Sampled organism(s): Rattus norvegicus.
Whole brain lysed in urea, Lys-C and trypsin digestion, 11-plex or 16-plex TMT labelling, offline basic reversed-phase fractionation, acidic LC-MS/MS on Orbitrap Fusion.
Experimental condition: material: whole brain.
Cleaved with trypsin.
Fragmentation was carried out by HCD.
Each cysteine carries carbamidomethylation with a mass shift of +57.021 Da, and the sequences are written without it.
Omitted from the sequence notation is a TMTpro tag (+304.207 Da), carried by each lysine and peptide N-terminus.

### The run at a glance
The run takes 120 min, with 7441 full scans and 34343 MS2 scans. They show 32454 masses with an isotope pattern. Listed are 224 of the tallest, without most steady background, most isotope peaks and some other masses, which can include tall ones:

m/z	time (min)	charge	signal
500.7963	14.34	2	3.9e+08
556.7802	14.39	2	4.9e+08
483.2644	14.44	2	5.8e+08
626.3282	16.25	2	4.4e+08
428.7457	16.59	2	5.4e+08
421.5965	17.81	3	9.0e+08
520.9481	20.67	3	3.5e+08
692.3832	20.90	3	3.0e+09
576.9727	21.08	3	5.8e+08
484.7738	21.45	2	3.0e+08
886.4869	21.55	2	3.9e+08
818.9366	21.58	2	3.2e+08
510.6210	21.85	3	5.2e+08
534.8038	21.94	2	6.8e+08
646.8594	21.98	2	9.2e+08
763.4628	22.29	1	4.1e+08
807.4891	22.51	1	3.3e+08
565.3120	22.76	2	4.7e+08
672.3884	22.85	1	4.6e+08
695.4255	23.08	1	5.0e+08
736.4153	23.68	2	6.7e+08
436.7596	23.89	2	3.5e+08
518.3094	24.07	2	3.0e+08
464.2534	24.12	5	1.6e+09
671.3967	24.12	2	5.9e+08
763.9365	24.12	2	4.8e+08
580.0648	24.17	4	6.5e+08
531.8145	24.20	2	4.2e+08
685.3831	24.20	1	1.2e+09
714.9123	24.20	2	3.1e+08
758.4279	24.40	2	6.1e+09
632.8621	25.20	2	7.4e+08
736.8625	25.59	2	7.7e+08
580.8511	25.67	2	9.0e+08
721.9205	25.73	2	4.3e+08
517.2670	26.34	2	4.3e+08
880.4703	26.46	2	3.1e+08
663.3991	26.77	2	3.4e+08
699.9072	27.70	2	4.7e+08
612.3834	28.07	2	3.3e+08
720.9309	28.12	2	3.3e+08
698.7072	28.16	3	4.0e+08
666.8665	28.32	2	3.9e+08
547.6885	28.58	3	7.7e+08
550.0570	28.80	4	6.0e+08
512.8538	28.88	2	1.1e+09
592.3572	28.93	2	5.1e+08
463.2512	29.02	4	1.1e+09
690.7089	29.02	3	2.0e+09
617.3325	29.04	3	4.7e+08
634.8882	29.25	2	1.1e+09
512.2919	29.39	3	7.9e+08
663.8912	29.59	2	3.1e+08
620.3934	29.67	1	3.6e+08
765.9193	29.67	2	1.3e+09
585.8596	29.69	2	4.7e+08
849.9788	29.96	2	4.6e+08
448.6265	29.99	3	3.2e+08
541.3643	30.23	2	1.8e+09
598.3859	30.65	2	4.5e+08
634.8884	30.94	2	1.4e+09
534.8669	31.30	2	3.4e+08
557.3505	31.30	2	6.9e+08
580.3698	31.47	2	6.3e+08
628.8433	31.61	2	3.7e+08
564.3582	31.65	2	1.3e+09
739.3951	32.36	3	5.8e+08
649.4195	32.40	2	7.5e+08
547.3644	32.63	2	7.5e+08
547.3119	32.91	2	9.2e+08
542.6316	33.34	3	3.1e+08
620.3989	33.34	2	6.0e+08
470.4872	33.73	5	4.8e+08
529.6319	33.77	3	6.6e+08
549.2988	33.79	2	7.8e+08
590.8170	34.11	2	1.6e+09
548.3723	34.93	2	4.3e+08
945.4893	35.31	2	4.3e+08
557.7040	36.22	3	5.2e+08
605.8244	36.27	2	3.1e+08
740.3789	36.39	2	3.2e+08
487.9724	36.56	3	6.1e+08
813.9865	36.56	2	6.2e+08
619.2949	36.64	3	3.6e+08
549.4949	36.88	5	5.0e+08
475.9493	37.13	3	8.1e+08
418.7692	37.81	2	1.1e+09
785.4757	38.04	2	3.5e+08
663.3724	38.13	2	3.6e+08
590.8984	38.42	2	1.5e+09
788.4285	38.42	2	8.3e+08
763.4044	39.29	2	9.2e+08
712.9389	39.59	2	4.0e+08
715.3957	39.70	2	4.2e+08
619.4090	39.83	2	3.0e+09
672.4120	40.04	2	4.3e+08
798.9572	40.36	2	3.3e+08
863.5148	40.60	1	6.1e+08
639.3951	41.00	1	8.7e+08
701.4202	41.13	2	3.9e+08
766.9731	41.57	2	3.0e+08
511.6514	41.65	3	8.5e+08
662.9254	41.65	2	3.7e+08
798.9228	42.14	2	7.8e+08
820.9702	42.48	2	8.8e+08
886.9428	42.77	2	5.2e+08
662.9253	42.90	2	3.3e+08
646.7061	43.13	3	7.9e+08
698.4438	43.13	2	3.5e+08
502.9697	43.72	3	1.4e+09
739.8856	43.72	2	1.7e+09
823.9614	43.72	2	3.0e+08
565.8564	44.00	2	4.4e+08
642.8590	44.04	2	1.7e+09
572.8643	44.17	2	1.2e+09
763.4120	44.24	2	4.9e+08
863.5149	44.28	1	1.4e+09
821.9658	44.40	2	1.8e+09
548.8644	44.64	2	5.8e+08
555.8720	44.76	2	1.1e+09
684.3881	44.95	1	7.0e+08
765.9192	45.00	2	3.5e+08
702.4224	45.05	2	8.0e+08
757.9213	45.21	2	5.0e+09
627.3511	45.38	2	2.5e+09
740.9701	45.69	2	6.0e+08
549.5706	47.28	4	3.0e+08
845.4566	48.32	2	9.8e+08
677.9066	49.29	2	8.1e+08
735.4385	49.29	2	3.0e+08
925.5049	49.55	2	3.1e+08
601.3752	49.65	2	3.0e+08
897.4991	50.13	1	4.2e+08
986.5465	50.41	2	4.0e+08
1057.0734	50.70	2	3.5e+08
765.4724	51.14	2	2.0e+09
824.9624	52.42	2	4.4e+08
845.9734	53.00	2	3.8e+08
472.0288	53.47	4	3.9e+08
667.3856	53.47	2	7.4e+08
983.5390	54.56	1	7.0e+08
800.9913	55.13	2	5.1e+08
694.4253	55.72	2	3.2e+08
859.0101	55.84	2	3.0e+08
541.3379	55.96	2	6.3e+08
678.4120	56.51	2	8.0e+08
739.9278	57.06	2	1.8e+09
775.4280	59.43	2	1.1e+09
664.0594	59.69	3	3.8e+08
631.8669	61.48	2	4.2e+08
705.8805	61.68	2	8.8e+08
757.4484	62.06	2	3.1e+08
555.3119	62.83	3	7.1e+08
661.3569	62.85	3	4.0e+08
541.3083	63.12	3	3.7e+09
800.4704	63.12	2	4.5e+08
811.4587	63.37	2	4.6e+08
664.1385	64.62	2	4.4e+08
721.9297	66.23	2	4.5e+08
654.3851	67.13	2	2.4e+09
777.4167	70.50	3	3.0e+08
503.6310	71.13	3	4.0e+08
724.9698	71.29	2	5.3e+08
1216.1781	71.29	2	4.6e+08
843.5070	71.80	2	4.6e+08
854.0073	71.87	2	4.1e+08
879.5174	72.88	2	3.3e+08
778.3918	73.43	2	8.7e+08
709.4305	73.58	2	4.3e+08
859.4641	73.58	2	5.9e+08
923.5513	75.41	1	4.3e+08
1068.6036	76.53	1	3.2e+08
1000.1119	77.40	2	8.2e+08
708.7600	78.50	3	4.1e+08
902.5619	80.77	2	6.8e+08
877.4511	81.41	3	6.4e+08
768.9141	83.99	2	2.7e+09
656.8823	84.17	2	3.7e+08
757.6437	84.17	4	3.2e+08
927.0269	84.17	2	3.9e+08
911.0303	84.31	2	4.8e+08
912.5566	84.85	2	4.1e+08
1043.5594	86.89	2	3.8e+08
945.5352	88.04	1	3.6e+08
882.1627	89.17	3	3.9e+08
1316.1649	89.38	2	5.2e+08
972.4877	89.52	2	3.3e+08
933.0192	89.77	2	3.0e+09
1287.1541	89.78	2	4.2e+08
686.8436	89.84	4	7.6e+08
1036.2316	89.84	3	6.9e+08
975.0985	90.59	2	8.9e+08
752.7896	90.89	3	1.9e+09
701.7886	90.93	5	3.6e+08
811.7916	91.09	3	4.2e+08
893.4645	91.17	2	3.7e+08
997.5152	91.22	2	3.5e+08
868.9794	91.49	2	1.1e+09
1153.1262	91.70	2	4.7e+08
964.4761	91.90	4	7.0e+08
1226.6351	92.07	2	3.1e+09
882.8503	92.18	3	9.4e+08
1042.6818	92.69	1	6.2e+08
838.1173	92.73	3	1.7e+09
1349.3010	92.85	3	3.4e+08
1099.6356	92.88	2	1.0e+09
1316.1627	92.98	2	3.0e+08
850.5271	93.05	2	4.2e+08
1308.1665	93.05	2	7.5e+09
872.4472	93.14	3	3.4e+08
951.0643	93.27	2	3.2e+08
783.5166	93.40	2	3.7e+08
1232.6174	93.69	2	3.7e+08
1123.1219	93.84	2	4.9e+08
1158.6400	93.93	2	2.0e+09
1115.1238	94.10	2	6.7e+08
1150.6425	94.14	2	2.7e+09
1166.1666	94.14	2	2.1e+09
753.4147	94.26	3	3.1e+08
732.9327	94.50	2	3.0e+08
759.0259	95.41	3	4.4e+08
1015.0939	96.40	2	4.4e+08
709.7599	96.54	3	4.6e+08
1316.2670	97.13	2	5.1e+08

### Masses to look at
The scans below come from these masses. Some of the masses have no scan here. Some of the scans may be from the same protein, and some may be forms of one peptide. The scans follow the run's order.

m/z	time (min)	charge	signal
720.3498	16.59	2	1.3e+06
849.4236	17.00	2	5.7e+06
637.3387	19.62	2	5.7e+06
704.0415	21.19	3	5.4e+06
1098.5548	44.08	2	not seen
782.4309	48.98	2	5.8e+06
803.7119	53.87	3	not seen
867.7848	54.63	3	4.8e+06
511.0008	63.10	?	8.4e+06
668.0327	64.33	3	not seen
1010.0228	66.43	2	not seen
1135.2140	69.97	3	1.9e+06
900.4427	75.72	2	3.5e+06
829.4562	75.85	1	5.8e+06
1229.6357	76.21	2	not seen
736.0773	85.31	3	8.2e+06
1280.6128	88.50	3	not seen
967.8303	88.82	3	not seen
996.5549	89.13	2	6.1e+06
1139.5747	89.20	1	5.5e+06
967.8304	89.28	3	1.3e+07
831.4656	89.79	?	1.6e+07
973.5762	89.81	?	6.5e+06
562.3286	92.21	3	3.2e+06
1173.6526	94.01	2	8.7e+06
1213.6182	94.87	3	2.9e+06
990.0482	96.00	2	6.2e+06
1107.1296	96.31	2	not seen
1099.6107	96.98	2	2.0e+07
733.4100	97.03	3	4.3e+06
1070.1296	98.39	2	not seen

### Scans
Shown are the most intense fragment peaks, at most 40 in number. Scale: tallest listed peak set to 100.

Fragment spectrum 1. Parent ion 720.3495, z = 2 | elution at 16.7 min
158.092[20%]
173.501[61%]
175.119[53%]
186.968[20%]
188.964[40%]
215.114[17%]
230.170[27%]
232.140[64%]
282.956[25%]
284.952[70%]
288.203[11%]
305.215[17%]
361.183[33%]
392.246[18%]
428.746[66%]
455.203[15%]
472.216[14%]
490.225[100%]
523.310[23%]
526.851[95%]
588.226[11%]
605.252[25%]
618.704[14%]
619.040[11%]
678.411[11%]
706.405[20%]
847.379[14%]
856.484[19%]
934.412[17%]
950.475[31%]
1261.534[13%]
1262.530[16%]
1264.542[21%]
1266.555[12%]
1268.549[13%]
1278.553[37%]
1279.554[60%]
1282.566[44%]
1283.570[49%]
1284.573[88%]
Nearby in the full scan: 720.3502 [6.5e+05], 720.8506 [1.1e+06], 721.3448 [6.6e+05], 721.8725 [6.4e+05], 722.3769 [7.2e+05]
Suggested sequence: SNSLEDEEGR
Confidence in the match: secure
Marked peaks:
y1 175.12
y2 232.14
y3 361.18
y4 490.23
y5 605.25
y7 847.38
y8 934.41
b1 392.25
b4 706.41
b6 950.48
y1-NH3 158.09
y2-NH3 215.11
y4-H2O 472.22
y5-NH3 588.23
a4 678.41
whole tag 305.22

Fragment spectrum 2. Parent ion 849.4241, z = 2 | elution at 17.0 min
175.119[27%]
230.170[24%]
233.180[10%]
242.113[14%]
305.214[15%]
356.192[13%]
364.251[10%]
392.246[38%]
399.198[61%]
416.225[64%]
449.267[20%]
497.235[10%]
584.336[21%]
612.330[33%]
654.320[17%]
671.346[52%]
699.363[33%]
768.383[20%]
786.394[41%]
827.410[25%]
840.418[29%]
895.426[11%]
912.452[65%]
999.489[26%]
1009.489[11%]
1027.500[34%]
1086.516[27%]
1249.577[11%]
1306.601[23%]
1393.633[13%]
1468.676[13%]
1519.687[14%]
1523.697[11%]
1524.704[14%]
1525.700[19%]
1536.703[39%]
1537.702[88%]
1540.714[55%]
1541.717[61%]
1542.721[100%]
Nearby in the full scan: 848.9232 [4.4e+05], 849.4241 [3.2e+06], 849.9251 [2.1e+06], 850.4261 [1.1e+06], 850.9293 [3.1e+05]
Suggested sequence: SGYSSPGSPGTPGSR
Confidence in the match: secure
Marked peaks:
y1 175.12
y4 416.23
y7 671.35
y10 912.45
y11 999.49
y12 1086.52
y13 1249.58
y14 1306.60
b1 392.25
b2 449.27
b3 612.33
b4 699.36
b5 786.39
b8 1027.50
y4-NH3 399.20
y7-NH3 654.32
y10-NH3 895.43
b5-H2O 768.38
b8-H2O 1009.49
a1 364.25
a3 584.34
prec-H2O^2+ 840.42
SPG internal 242.11
PGSPGT internal 497.24
whole tag 305.21

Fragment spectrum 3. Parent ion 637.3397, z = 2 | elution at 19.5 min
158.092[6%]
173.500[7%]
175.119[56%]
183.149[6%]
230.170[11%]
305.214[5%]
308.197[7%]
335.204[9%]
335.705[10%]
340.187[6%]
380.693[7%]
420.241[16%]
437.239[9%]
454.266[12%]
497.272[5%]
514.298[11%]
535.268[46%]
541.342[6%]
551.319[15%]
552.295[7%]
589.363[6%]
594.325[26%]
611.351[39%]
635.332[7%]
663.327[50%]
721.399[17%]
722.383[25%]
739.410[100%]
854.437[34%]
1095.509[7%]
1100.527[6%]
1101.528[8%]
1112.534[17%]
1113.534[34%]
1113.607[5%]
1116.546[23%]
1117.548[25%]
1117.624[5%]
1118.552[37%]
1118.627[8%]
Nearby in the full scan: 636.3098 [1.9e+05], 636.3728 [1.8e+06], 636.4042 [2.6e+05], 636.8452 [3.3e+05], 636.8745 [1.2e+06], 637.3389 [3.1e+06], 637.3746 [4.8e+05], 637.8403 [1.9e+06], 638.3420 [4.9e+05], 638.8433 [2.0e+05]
Suggested sequence: DDQPPIER
Confidence in the match: secure
Marked peaks:
y1 175.12
y4 514.30
y5 611.35
y6 739.41
y7 854.44
b1 420.24
b2 535.27
b3 663.33
y1-NH3 158.09
y4-NH3 497.27
y5-NH3 594.33
y6-H2O 721.40
y6-NH3 722.38
a3 635.33
PPI internal 308.20
PIE internal 340.19
PPIE internal 437.24
whole tag 305.21

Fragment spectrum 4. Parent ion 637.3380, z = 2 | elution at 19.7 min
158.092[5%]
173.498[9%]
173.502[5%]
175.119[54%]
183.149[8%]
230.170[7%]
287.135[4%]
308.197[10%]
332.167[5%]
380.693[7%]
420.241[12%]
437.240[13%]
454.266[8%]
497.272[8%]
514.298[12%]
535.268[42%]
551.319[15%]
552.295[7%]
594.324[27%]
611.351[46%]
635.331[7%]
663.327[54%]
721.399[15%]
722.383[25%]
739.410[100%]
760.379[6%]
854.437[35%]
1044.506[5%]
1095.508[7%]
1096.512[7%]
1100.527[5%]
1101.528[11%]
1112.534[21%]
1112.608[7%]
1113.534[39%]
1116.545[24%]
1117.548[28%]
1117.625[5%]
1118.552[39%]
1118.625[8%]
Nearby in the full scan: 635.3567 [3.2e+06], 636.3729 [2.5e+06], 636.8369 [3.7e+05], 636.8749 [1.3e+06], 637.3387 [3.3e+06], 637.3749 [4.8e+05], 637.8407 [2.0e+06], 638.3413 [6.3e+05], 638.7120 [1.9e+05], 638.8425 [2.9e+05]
The same precursor as scan 3 and at about the same time. Recurring here: that scan's b1, b2, b3, y1, y4, y5, y6 and y7.
Suggested sequence: DDQPPIER
Confidence in the match: secure
Marked peaks:
y1 175.12
y4 514.30
y5 611.35
y6 739.41
y7 854.44
b1 420.24
b2 535.27
b3 663.33
b4 760.38
y1-NH3 158.09
y2-NH3 287.14
y4-NH3 497.27
y5-NH3 594.32
y6-H2O 721.40
y6-NH3 722.38
a3 635.33
PPI internal 308.20
PPIE internal 437.24

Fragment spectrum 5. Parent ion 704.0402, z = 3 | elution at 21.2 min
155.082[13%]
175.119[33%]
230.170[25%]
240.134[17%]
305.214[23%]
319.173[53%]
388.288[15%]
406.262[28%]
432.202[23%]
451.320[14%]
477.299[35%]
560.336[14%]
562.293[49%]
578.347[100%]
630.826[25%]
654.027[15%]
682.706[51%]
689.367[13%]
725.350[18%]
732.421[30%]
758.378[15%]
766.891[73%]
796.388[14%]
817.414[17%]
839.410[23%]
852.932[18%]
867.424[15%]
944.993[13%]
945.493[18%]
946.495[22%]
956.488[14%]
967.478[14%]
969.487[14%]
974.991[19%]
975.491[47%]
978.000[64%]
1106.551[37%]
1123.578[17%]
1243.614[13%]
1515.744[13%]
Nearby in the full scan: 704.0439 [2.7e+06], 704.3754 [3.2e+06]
Suggested sequence: TATPGPGTPAAAAGPRPCR
Confidence in the match: probable
Marked peaks:
y1 175.12
y3 432.20
y11 1123.58
y11^2+ 562.29
y16^2+ 766.89
y17^2+ 817.41
y18^2+ 852.93
b1 406.26
b2 477.30
b3 578.35
b5 732.42
y6-NH3 725.35
y7-NH3 796.39
y8-NH3 867.42
y11-NH3 1106.55
y16-NH3 1515.74
y16-NH3^2+ 758.38
b3-H2O 560.34
PG internal 155.08
PAA internal 240.13
whole tag 305.21

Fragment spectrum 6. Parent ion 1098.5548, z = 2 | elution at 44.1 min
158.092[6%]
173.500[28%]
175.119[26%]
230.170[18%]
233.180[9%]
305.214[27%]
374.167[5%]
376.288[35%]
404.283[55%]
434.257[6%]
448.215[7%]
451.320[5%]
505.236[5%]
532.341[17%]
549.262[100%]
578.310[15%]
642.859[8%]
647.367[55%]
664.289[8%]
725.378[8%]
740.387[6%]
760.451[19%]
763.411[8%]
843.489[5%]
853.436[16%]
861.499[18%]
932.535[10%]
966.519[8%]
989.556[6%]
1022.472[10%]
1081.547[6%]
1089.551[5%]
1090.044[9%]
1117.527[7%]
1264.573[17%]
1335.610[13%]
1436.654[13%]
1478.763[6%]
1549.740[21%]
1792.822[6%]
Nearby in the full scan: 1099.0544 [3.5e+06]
Suggested sequence: VQDLTAGGQGSLTDTGSER
Confidence in the match: secure
Marked peaks:
y1 175.12
y4 448.22
y5 549.26
y6 664.29
y10 1022.47
y13 1264.57
y14 1335.61
y15 1436.65
y16 1549.74
y18 1792.82
b1 404.28
b2 532.34
b3 647.37
b4 760.45
b5 861.50
b6 932.54
b7 989.56
y1-NH3 158.09
y3-NH3 374.17
b5-H2O 843.49
a1 376.29
prec-H2O^2+ 1089.55
prec-NH3^2+ 1090.04
whole tag 305.21

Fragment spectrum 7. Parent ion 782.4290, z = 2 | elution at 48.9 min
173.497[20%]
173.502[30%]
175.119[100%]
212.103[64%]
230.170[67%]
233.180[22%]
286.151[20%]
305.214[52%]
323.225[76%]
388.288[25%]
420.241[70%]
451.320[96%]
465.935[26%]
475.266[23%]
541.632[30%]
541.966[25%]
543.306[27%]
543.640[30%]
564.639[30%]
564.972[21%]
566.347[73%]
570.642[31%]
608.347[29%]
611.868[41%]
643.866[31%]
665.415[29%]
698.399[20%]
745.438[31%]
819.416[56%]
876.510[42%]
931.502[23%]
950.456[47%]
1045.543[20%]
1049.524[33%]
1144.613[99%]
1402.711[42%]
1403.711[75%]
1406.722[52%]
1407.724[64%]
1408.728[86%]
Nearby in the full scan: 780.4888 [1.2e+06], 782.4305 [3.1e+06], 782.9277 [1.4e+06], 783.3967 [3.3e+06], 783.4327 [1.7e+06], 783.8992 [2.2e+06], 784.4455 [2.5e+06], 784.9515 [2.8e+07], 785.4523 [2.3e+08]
Suggested sequence: DVNGEMVLVQR
Confidence in the match: secure
Marked peaks:
y1 175.12
y6 745.44
y8 931.50
y9 1045.54
y10 1144.61
b1 420.24
b5 819.42
b6 950.46
b7 1049.52
y2-NH3 286.15
whole tag 305.21

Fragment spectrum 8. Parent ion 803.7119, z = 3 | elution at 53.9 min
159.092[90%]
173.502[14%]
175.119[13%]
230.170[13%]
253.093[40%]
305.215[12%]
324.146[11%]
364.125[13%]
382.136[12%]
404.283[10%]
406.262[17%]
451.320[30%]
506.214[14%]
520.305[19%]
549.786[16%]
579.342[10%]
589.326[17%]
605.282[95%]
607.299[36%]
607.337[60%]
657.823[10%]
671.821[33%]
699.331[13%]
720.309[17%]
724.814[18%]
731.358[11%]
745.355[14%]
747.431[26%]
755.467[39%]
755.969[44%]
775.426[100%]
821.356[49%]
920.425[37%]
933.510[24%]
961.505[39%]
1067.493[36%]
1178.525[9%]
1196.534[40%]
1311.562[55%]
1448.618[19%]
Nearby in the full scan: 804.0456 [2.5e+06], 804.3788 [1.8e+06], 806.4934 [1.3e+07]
Suggested sequence: TNSPAWHDEFVTDVCNGR
Confidence in the match: secure
Marked peaks:
y1 175.12
y4 506.21
y5 605.28
y6 720.31
y7 821.36
y8 920.43
y9 1067.49
y10 1196.53
y11 1311.56
y12 1448.62
y12^2+ 724.81
b1 406.26
b2 520.31
b3 607.34
b5 775.43
b6 961.51
b7^2+ 549.79
b8^2+ 607.30
b9^2+ 671.82
b10^2+ 745.36
y10-H2O 1178.53
b3-H2O 589.33
a3 579.34
a5 747.43
a6 933.51
HD internal 253.09
WH internal 324.15
HDE-H2O internal 364.13
HDE internal 382.14
imm(W) 159.09
whole tag 305.22

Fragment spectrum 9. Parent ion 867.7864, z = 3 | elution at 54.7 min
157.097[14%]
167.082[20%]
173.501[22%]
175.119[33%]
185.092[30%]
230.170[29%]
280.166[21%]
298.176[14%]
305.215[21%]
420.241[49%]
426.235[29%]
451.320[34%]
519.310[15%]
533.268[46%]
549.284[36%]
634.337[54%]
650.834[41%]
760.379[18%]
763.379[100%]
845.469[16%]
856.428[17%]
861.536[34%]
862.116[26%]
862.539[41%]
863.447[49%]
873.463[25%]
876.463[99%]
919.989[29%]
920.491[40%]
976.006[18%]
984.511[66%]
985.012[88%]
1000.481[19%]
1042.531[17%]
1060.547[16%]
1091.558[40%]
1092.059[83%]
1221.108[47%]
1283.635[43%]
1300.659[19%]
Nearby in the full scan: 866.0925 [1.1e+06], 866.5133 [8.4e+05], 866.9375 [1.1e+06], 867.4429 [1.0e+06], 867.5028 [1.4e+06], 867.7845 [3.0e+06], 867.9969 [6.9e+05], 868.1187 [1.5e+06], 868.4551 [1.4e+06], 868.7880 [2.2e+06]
Suggested sequence: DVDELPSLQPSVGSPSRPSSSR
Confidence in the match: probable
Marked peaks:
y1 175.12
y5 533.27
y13 1300.66
y13^2+ 650.83
y17^2+ 863.45
y18^2+ 919.99
y19^2+ 984.51
y21^2+ 1091.56
b1 420.24
b2 519.31
b3 634.34
b4 763.38
b5 876.46
b7 1060.55
y8-NH3 856.43
y10-NH3 1000.48
y13-NH3 1283.64
y19-NH3^2+ 976.01
b7-H2O 1042.53
prec-NH3^3+ 862.12
VG internal 157.10
PS-H2O internal 167.08
PS internal 185.09
LPS-H2O internal 280.17
LPS internal 298.18
PSLQ internal 426.24
whole tag 305.22
y18^2+ isotope 920.49
y19^2+ isotope 985.01
y21^2+ isotope 1092.06

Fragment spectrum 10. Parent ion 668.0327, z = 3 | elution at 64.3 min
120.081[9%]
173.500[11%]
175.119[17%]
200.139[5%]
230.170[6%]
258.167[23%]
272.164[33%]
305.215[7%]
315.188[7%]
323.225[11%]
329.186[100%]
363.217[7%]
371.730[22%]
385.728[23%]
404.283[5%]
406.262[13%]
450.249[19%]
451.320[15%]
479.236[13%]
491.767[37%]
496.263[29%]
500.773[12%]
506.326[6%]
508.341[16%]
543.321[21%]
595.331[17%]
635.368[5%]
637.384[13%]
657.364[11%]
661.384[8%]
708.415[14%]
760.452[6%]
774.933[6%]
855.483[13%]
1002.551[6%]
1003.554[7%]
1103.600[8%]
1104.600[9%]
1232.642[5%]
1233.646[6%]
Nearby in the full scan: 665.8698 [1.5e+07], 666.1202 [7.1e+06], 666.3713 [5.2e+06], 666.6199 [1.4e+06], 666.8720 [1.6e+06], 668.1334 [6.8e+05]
Suggested sequence: THNIETFFIVPSHR
Confidence in the match: secure
Marked peaks:
y1 175.12
y4 496.26
y5 595.33
y6 708.42
y7 855.48
y8 1002.55
y9 1103.60
y10 1232.64
b1 406.26
b2 543.32
b2^2+ 272.16
b3 657.36
b3^2+ 329.19
b4^2+ 385.73
b5^2+ 450.25
b6^2+ 500.77
y4-NH3 479.24
b6-H2O^2+ 491.77
imm(F) 120.08
whole tag 305.22
y8 isotope 1003.55
y9 isotope 1104.60
y10 isotope 1233.65

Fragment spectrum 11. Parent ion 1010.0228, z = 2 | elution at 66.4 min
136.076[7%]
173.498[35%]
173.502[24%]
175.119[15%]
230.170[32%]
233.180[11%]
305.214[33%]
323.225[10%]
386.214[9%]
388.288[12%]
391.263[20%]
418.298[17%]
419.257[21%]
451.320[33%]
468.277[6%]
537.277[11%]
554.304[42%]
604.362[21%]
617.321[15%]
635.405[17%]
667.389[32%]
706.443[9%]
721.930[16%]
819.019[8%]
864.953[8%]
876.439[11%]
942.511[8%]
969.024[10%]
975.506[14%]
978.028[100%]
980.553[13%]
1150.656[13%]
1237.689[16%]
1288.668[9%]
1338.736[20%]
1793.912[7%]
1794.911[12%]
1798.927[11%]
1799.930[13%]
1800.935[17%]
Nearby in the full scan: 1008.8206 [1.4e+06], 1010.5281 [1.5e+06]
Suggested sequence: NM[+15.9949]DTSAVLAEIPAGPGR
Confidence in the match: probable
Marked peaks:
y1 175.12
y4 386.21
y6 554.30
y7 667.39
y10 980.55
y12 1150.66
y13 1237.69
y14 1338.74
b1 419.26
y6-NH3 537.28
b3-CH4SO 617.32
b6-CH4SO 876.44
b7-CH4SO 975.51
b10-CH4SO 1288.67
a1 391.26
prec-CH4SO^2+ 978.03
whole tag 305.21

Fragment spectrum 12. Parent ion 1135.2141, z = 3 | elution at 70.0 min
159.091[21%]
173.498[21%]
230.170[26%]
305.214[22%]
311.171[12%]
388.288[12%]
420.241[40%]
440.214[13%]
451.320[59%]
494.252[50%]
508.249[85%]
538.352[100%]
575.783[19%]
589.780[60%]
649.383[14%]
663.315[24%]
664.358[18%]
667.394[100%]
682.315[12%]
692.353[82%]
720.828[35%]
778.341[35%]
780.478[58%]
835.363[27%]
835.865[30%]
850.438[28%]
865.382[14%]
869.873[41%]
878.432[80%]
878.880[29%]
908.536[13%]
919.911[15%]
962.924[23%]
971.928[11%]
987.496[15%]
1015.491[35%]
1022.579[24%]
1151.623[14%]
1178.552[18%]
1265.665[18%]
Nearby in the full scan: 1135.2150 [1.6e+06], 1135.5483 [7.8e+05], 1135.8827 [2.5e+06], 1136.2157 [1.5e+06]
Suggested sequence: DSGQWHYFDDNSVSPVNENQIESK
Confidence in the match: secure
Marked peaks:
y1 451.32
y2 538.35
y3 667.39
y4 780.48
y5 908.54
y6 1022.58
y7 1151.62
y8 1265.67
b1 420.24
b4 692.35
b5 878.43
b6 1015.49
b6^2+ 508.25
b7 1178.55
b7^2+ 589.78
b8^2+ 663.32
b9^2+ 720.83
b10^2+ 778.34
b11^2+ 835.36
b12^2+ 878.88
b14^2+ 971.93
y3-H2O 649.38
b12-H2O^2+ 869.87
b14-H2O^2+ 962.92
a4 664.36
a5 850.44
a6 987.50
PVN internal 311.17
PVNE internal 440.21
PVNENQ internal 682.32
imm(W) 159.09
whole tag 305.21
b11^2+ isotope 835.87

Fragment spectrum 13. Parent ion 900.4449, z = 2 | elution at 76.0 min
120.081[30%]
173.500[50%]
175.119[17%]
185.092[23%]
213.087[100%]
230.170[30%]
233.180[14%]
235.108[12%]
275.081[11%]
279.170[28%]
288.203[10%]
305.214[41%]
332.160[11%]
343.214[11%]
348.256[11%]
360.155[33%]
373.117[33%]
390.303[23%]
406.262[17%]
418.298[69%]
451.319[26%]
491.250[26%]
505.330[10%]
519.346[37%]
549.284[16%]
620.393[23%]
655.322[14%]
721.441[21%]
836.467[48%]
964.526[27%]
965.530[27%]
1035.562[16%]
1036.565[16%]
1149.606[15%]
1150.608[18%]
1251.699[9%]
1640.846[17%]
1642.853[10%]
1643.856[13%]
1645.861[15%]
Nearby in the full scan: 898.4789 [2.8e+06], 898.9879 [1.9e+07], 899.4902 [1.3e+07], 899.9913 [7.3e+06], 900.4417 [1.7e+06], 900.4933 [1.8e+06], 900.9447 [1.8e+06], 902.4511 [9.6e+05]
Suggested sequence: ITTTDQANCPDFL
Confidence in the match: secure
Marked peaks:
y2 279.17
y4 491.25
b1 418.30
b2 519.35
b3 620.39
b4 721.44
b5 836.47
b6 964.53
b7 1035.56
b8 1149.61
a1 390.30
PDF internal 360.16
CPD internal 373.12
imm(F) 120.08
whole tag 305.21
b6 isotope 965.53
b7 isotope 1036.57
b8 isotope 1150.61

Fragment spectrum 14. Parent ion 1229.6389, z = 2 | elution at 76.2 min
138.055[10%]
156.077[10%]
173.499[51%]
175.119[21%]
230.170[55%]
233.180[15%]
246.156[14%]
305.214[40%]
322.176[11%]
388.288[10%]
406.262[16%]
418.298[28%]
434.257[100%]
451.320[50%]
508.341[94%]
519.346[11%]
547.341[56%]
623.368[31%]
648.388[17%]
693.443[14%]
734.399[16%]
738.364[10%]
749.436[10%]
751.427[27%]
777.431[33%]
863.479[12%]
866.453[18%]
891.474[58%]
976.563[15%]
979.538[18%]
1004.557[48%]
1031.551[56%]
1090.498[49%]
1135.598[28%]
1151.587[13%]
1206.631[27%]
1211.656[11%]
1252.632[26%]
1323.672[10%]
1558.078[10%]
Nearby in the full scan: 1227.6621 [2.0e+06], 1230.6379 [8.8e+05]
Suggested sequence: EITENLMATGDLDQDGK
Confidence in the match: secure
Marked peaks:
y1 451.32
y2 508.34
y3 623.37
y4 751.43
y5 866.45
y6 979.54
y8 1151.59
y9 1252.63
y10 1323.67
b1 434.26
b2 547.34
b3 648.39
b4 777.43
b5 891.47
b6 1004.56
b7 1135.60
b8 1206.63
y4-NH3 734.40
a1 406.26
a2 519.35
a4 749.44
a5 863.48
a6 976.56
whole tag 305.21

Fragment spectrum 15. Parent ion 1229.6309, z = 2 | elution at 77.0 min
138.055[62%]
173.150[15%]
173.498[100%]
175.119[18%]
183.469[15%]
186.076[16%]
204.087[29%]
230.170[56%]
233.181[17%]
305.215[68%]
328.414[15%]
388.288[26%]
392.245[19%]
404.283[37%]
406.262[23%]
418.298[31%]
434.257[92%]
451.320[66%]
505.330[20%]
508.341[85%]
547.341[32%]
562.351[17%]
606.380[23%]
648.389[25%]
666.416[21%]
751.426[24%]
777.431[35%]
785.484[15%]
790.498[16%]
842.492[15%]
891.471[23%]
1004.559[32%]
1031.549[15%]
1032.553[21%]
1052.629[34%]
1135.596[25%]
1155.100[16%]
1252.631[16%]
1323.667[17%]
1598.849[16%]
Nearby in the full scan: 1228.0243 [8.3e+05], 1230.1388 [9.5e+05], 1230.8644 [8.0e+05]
Same precursor as scan 14. The peaks in common include that scan's b5, b6, b7, y1, y2, y4, y9 and y10.
Suggested sequence: EITENLMATGDLDQDGK
Confidence in the match: secure
Marked peaks:
y1 451.32
y2 508.34
y4 751.43
y9 1252.63
y10 1323.67
b1 434.26
b2 547.34
b3 648.39
b4 777.43
b5 891.47
b6 1004.56
b7 1135.60
a1 406.26
whole tag 305.22

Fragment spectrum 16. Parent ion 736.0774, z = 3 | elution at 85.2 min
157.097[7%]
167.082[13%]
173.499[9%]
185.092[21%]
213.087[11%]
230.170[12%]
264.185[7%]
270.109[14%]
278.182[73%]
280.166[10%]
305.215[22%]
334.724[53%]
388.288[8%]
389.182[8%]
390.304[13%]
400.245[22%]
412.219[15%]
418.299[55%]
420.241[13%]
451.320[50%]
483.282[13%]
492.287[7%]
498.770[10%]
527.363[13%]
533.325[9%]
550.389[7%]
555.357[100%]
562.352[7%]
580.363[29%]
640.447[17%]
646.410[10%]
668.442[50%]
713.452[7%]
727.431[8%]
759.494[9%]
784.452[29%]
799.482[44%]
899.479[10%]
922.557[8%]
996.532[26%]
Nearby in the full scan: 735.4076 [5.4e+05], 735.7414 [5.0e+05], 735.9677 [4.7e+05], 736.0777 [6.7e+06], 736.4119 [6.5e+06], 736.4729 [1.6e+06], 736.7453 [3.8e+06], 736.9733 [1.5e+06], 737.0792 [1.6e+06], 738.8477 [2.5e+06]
Suggested sequence: IHIMPSLNPDGFEK
Confidence in the match: secure
Marked peaks:
y1 451.32
y2 580.36
y3 727.43
y4 784.45
y5 899.48
y6 996.53
y6^2+ 498.77
b1 418.30
b2 555.36
b2^2+ 278.18
b3 668.44
b3^2+ 334.72
b4 799.48
b4^2+ 400.25
b6^2+ 492.29
y2-H2O 562.35
b6-H2O^2+ 483.28
a1 390.30
a2 527.36
a3 640.45
PS-CO internal 157.10
PS-H2O internal 167.08
PS internal 185.09
PD internal 213.09
PDG internal 270.11
PSLN internal 412.22
whole tag 305.22

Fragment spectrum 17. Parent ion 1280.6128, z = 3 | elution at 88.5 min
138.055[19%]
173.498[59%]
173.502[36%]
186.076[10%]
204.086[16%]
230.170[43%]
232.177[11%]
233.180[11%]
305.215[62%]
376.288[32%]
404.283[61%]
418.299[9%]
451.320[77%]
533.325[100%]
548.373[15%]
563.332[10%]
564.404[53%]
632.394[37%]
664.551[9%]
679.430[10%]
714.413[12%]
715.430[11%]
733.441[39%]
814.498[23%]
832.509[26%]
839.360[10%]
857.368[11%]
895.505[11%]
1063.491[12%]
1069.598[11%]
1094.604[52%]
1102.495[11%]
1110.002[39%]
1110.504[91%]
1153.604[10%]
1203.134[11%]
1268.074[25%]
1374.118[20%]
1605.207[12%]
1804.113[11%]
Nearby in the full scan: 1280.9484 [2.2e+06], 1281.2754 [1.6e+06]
Suggested sequence: VEVTVFDPDSLDPNRCESCYGAESEDIK
Confidence in the match: probable
Marked peaks:
y1 451.32
y2 564.40
y3 679.43
y5 895.51
y16^2+ 1110.00
b1 404.28
b2 533.33
b3 632.39
b4 733.44
b5 832.51
b7 1094.60
b4-H2O 715.43
b5-H2O 814.50
a1 376.29
whole tag 305.22
y16^2+ isotope 1110.50

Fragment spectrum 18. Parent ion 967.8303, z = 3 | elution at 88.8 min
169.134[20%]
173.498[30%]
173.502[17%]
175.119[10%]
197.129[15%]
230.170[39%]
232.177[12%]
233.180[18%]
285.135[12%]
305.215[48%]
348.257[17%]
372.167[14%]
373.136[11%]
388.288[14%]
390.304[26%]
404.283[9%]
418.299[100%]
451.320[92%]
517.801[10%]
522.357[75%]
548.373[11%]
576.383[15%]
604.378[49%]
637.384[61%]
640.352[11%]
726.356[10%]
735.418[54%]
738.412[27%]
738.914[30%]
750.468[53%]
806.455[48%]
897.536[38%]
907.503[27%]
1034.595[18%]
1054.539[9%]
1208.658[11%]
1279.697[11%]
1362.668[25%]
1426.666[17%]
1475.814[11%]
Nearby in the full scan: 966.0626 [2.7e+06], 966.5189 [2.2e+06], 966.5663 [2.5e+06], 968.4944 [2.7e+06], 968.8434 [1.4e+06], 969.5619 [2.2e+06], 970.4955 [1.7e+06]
Suggested sequence: LWMATM[+15.9949]QEDPVASSHFIDAK
Confidence in the match: secure
Marked peaks:
y1 451.32
y2 522.36
y3 637.38
y4 750.47
y5 897.54
y6 1034.60
y6^2+ 517.80
y8 1208.66
y9 1279.70
y9^2+ 640.35
y11 1475.81
y11^2+ 738.41
b1 418.30
b2 604.38
b3 735.42
b4 806.46
b5 907.50
b6 1054.54
b9 1426.67
b9-CH4SO 1362.67
a1 390.30
a2 576.38
PV-CO internal 169.13
PV internal 197.13
HF internal 285.14
SHF internal 372.17
QED internal 373.14
whole tag 305.22
y11^2+ isotope 738.91

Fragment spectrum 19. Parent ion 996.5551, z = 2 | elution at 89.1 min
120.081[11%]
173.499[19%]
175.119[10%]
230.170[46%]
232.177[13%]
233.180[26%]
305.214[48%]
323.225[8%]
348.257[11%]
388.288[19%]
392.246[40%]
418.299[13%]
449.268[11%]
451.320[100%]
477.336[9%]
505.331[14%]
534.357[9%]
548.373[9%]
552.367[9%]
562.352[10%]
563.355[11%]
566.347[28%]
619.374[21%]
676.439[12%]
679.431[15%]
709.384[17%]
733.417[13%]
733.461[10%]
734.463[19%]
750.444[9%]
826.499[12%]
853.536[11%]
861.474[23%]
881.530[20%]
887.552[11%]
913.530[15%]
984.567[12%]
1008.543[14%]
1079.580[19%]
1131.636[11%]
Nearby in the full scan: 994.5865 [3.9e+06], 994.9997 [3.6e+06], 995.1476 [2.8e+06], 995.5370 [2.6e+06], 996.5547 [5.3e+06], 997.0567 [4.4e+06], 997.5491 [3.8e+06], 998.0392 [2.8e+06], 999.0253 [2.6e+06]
Suggested sequence: SLNNQFASFIDK
Confidence in the match: secure
Marked peaks:
y1 451.32
y2 566.35
y3 679.43
y4 826.50
y5 913.53
y6 984.57
y7 1131.64
b1 392.25
b2 505.33
b3 619.37
b4 733.42
b5 861.47
b6 1008.54
b7 1079.58
a2 477.34
imm(F) 120.08
whole tag 305.21

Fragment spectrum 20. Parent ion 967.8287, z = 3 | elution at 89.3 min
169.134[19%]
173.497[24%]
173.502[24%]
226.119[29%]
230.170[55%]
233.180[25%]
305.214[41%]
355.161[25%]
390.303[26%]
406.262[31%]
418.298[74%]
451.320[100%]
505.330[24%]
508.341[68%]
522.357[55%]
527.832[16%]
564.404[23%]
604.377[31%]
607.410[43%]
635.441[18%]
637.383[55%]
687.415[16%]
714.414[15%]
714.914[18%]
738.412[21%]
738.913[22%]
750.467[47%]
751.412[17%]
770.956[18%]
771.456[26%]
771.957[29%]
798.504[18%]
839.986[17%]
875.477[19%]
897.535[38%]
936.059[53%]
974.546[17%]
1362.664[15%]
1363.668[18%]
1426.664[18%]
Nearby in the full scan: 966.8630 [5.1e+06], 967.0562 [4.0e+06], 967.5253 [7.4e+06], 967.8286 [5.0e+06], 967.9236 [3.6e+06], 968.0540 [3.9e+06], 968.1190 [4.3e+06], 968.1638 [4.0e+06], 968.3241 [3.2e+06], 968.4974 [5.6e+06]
The same precursor as scan 18. A modification may sit on another residue here, which would move the fragments between the two sites. Recurring here: scan 18's b2, b9, y1, y2, y3, y4, y5 and y11^2+.
Suggested sequence: LWM[+15.9949]ATMQEDPVASSHFIDAK
Confidence in the match: probable
Marked peaks:
y1 451.32
y2 522.36
y3 637.38
y4 750.47
y5 897.54
y11^2+ 738.41
b1 418.30
b2 604.38
b3 751.41
b9 1426.66
y2-NH3 505.33
b3-CH4SO 687.42
b9-CH4SO 1362.66
a1 390.30
whole tag 305.21
y11^2+ isotope 738.91
b9-CH4SO isotope 1363.67

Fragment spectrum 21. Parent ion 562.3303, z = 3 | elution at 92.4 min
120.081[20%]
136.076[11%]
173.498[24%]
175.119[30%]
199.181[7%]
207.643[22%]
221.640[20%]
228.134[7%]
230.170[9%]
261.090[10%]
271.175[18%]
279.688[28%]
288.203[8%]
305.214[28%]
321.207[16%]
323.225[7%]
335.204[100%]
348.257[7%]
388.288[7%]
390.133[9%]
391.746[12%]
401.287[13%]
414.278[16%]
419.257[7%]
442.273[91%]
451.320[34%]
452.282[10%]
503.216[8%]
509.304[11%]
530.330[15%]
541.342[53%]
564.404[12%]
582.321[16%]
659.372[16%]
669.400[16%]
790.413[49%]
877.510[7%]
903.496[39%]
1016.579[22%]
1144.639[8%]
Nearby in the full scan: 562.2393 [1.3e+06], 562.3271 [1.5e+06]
Suggested sequence: HVQIIMEELLR
Confidence in the match: secure
Marked peaks:
y1 175.12
y2 288.20
y3 401.29
y4 530.33
y5 659.37
y6 790.41
y7 903.50
y8 1016.58
y9 1144.64
b1 442.27
b1^2+ 221.64
b2 541.34
b2^2+ 271.18
b3 669.40
b3^2+ 335.20
b4^2+ 391.75
a1 414.28
VQ internal 228.13
ME internal 261.09
MEE internal 390.13
IMEE internal 503.22
whole tag 305.21

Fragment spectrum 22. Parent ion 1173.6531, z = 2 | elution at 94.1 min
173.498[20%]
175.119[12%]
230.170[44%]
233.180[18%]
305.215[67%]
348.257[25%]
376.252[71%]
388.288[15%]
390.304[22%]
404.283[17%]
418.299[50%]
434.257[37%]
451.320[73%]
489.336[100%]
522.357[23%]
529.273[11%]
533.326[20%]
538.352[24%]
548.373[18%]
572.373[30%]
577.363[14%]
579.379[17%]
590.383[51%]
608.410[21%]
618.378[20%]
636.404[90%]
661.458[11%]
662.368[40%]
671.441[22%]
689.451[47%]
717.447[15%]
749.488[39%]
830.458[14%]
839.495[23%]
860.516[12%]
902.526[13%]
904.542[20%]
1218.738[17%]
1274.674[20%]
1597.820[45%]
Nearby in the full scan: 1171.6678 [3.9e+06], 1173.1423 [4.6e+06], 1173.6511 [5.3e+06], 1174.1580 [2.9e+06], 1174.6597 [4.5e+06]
Suggested sequence: LAFLPPEPTYTVLAPEQR
Confidence in the match: probable
Marked peaks:
y1 175.12
y4 529.27
y11 1274.67
y14 1597.82
b1 418.30
b2 489.34
b3 636.40
b4 749.49
a1 390.30
a3 608.41
whole tag 305.22

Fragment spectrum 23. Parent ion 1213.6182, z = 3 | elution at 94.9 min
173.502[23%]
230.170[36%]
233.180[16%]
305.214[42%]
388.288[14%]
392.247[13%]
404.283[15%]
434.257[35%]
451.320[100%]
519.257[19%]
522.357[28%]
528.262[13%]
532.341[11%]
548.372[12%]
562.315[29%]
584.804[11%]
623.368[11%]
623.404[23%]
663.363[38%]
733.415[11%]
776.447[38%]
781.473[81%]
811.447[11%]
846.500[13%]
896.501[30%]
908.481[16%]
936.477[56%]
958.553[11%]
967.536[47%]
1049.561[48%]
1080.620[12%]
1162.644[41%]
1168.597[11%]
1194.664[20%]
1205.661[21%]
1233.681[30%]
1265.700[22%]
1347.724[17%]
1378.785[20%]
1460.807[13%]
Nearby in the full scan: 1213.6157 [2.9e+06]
Suggested sequence: SSSTTDTALLLADGSNAYLLAEEAESTGDK
Confidence in the match: uncertain
Marked peaks:
y1 451.32
y3 623.37
y5 811.45
b1 392.25
b9 1168.60
whole tag 305.21

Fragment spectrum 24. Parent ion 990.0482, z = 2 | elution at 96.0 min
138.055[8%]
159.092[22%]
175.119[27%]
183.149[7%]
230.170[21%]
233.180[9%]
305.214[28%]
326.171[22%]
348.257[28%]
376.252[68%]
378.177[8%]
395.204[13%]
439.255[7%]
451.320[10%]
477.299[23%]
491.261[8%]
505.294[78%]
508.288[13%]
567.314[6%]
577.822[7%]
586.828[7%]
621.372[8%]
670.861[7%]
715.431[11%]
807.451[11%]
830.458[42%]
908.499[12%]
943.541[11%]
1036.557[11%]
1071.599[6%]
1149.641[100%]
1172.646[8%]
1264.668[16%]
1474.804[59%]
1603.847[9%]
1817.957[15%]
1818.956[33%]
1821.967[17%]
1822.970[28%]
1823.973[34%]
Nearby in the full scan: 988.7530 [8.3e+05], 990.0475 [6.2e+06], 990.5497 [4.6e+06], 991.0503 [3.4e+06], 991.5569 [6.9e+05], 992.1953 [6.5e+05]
Suggested sequence: AEPIDIQTWILGYR
Confidence in the match: secure
Marked peaks:
y1 175.12
y3 395.20
y4 508.29
y5 621.37
y6 807.45
y7 908.50
y8 1036.56
y9 1149.64
y10 1264.67
y12 1474.80
y13 1603.85
b1 376.25
b2 505.29
b4 715.43
b5 830.46
b6 943.54
b7 1071.60
b8 1172.65
y3-NH3 378.18
y4-NH3 491.26
a1 348.26
a2 477.30
PID internal 326.17
PIDI internal 439.26
PIDIQ internal 567.31
imm(W) 159.09
whole tag 305.21

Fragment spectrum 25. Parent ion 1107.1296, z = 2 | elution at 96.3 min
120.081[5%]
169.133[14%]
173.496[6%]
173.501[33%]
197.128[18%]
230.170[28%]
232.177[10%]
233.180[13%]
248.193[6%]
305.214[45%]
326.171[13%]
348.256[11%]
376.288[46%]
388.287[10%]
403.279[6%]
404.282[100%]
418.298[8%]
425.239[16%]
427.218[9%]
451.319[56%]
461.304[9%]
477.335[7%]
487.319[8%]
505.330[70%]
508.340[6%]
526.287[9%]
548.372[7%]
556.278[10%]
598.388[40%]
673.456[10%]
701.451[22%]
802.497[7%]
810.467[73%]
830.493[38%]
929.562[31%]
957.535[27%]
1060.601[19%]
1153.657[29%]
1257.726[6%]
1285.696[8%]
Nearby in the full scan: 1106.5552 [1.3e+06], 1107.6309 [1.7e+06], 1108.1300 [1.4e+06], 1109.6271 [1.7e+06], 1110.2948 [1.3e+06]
Suggested sequence: VTPVEVMPVFPDFK
Confidence in the match: secure
Marked peaks:
y1 451.32
y2 598.39
y4 810.47
y5 957.54
y7 1153.66
b1 404.28
b2 505.33
b4 701.45
b5 830.49
b6 929.56
b7 1060.60
b2-H2O 487.32
a1 376.29
a2 477.34
a4 673.46
a5 802.50
PV-CO internal 169.13
PV internal 197.13
PVE internal 326.17
PVEV internal 425.24
TPVE internal 427.22
PVEVM internal 556.28
imm(F) 120.08
whole tag 305.21

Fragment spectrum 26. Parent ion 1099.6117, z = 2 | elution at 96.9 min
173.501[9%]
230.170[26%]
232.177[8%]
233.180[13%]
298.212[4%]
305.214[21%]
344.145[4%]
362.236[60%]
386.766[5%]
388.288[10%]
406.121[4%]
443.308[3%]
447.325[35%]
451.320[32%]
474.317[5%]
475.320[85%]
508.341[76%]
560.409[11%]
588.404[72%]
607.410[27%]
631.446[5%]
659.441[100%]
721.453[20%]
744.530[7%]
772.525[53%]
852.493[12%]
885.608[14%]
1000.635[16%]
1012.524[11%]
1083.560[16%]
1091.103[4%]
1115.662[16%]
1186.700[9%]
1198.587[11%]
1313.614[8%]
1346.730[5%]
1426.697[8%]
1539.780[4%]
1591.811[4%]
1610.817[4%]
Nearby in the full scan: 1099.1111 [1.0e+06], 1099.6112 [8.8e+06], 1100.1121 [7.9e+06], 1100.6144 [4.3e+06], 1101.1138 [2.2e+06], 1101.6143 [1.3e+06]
Suggested sequence: GIIAILDDACMNVGK
Confidence in the match: secure
Marked peaks:
y1 451.32
y2 508.34
y3 607.41
y4 721.45
y5 852.49
y6 1012.52
y7 1083.56
y8 1198.59
y9 1313.61
y10 1426.70
y11 1539.78
y12 1610.82
b1 362.24
b2 475.32
b3 588.40
b4 659.44
b5 772.53
b6 885.61
b7 1000.64
b8 1115.66
b9 1186.70
b10 1346.73
b12 1591.81
a2 447.33
a3 560.41
a4 631.45
a5 744.53
prec-NH3^2+ 1091.10
IIA internal 298.21
LDD internal 344.15
CMN internal 406.12
whole tag 305.21

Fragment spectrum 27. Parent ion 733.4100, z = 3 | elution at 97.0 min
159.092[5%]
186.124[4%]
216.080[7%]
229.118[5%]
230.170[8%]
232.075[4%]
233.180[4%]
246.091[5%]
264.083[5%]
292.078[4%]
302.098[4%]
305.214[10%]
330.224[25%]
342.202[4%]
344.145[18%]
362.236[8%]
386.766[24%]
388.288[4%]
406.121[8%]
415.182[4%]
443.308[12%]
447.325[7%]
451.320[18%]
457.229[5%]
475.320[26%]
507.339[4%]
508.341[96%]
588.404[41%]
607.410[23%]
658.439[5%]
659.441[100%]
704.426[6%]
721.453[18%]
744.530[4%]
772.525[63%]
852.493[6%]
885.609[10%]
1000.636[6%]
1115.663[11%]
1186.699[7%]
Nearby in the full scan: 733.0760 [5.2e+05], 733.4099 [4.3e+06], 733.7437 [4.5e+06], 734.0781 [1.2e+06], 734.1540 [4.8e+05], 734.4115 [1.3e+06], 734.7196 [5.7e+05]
Same neutral mass as scan 26, in a different charge state and at about the same time. Recurring here: scan 26's b7, b8, b9, y1, y2, y3, y4 and y5.
Suggested sequence: GIIAILDDACMNVGK
Confidence in the match: secure
Marked peaks:
y1 451.32
y2 508.34
y3 607.41
y4 721.45
y5 852.49
b1 362.24
b2 475.32
b3 588.40
b4 659.44
b5 772.53
b6 885.61
b7 1000.64
b8 1115.66
b9 1186.70
y4-NH3 704.43
a2 447.33
a5 744.53
LD internal 229.12
AC internal 232.08
MN internal 246.09
CM-CO internal 264.08
CM internal 292.08
DDA internal 302.10
ILD internal 342.20
LDD internal 344.15
CMN internal 406.12
LDDA internal 415.18
ILDD internal 457.23
whole tag 305.21

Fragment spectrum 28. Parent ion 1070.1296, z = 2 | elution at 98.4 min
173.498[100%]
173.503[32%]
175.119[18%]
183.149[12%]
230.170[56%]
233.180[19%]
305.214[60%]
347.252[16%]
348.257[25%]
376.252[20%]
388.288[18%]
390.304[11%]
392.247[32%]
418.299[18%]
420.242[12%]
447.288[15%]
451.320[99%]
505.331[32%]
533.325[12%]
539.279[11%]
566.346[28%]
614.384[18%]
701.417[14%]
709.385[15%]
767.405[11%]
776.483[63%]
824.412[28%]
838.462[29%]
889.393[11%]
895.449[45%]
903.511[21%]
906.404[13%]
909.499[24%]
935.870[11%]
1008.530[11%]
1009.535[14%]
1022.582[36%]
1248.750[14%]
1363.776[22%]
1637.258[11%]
Suggested sequence: SIFGEALLIDPLDK
Confidence in the match: secure
Marked peaks:
y1 451.32
y2 566.35
y4 776.48
b1 392.25
b2 505.33
b5 838.46
b6 909.50
b7 1022.58
b9 1248.75
b10 1363.78
whole tag 305.21

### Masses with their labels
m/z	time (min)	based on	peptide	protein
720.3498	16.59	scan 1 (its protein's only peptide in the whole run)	SNSLEDEEGR	Trappc8 (rests on one peptide)
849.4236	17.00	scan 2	SGYSSPGSPGTPGSR	Mapt (or a close relative)
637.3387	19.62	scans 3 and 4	DDQPPIER	Usp11
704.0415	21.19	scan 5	TATPGPGTPAAAAGPRPCR	Lpgat1
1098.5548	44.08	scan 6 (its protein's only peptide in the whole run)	VQDLTAGGQGSLTDTGSER	Txlna (rests on one peptide)
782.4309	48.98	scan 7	DVNGEMVLVQR	Rad50
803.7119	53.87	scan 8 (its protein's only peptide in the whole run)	TNSPAWHDEFVTDVCNGR	Prkce (rests on one peptide)
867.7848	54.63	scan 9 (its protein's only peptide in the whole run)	DVDELPSLQPSVGSPSRPSSSR	Strn (rests on one peptide)
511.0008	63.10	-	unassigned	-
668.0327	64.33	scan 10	THNIETFFIVPSHR	Adcy1
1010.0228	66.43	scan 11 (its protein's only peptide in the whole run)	NM[+15.9949]DTSAVLAEIPAGPGR	Nrbp1 (rests on one peptide)
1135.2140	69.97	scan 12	DSGQWHYFDDNSVSPVNENQIESK	Usp11
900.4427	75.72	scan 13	ITTTDQANCPDFL	Apod
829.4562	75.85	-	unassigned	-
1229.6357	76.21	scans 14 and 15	EITENLMATGDLDQDGK	Lcp1
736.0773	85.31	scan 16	IHIMPSLNPDGFEK	Cpe
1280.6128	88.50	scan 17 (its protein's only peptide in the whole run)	VEVTVFDPDSLDPNRCESCYGAESEDIK	Ergic3 (rests on one peptide)
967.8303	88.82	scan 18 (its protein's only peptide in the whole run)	LWMATM[+15.9949]QEDPVASSHFIDAK	Gsto1 (rests on one peptide)
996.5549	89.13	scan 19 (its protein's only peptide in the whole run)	SLNNQFASFIDK	KRT1 of Homo sapiens (or a close relative), a contaminant (rests on one peptide)
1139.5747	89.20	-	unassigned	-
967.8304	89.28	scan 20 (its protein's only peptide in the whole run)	LWM[+15.9949]ATMQEDPVASSHFIDAK	Gsto1 (rests on one peptide)
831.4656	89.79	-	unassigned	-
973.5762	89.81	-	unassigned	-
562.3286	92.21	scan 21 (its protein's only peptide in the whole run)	HVQIIMEELLR	Dock1 (rests on one peptide)
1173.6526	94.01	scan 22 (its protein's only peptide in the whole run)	LAFLPPEPTYTVLAPEQR	Abhd17c (rests on one peptide)
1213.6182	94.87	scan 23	SSSTTDTALLLADGSNAYLLAEEAESTGDK (uncertain)	Tmcc2, if the peptide is right
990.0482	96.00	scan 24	AEPIDIQTWILGYR	Lpgat1
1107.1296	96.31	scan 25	VTPVEVMPVFPDFK	Paf1
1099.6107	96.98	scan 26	GIIAILDDACMNVGK	Myo1d
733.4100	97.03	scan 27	GIIAILDDACMNVGK	Myo1d
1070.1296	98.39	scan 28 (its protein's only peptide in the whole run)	SIFGEALLIDPLDK	Plcb3 (rests on one peptide)

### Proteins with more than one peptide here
- Scans 3, 4 and 12: 2 peptides of Ubiquitin carboxyl-terminal hydrolase 11 (Usp11, Q5D006). These scans cover residues 123-130 and 856-879 of its 921 residues.
- Scans 5 and 24: 2 peptides of Lysophosphatidylglycerol acyltransferase 1 (Lpgat1, F1LTX8). These scans cover residues 2-20 and 299-312 of its 450 residues.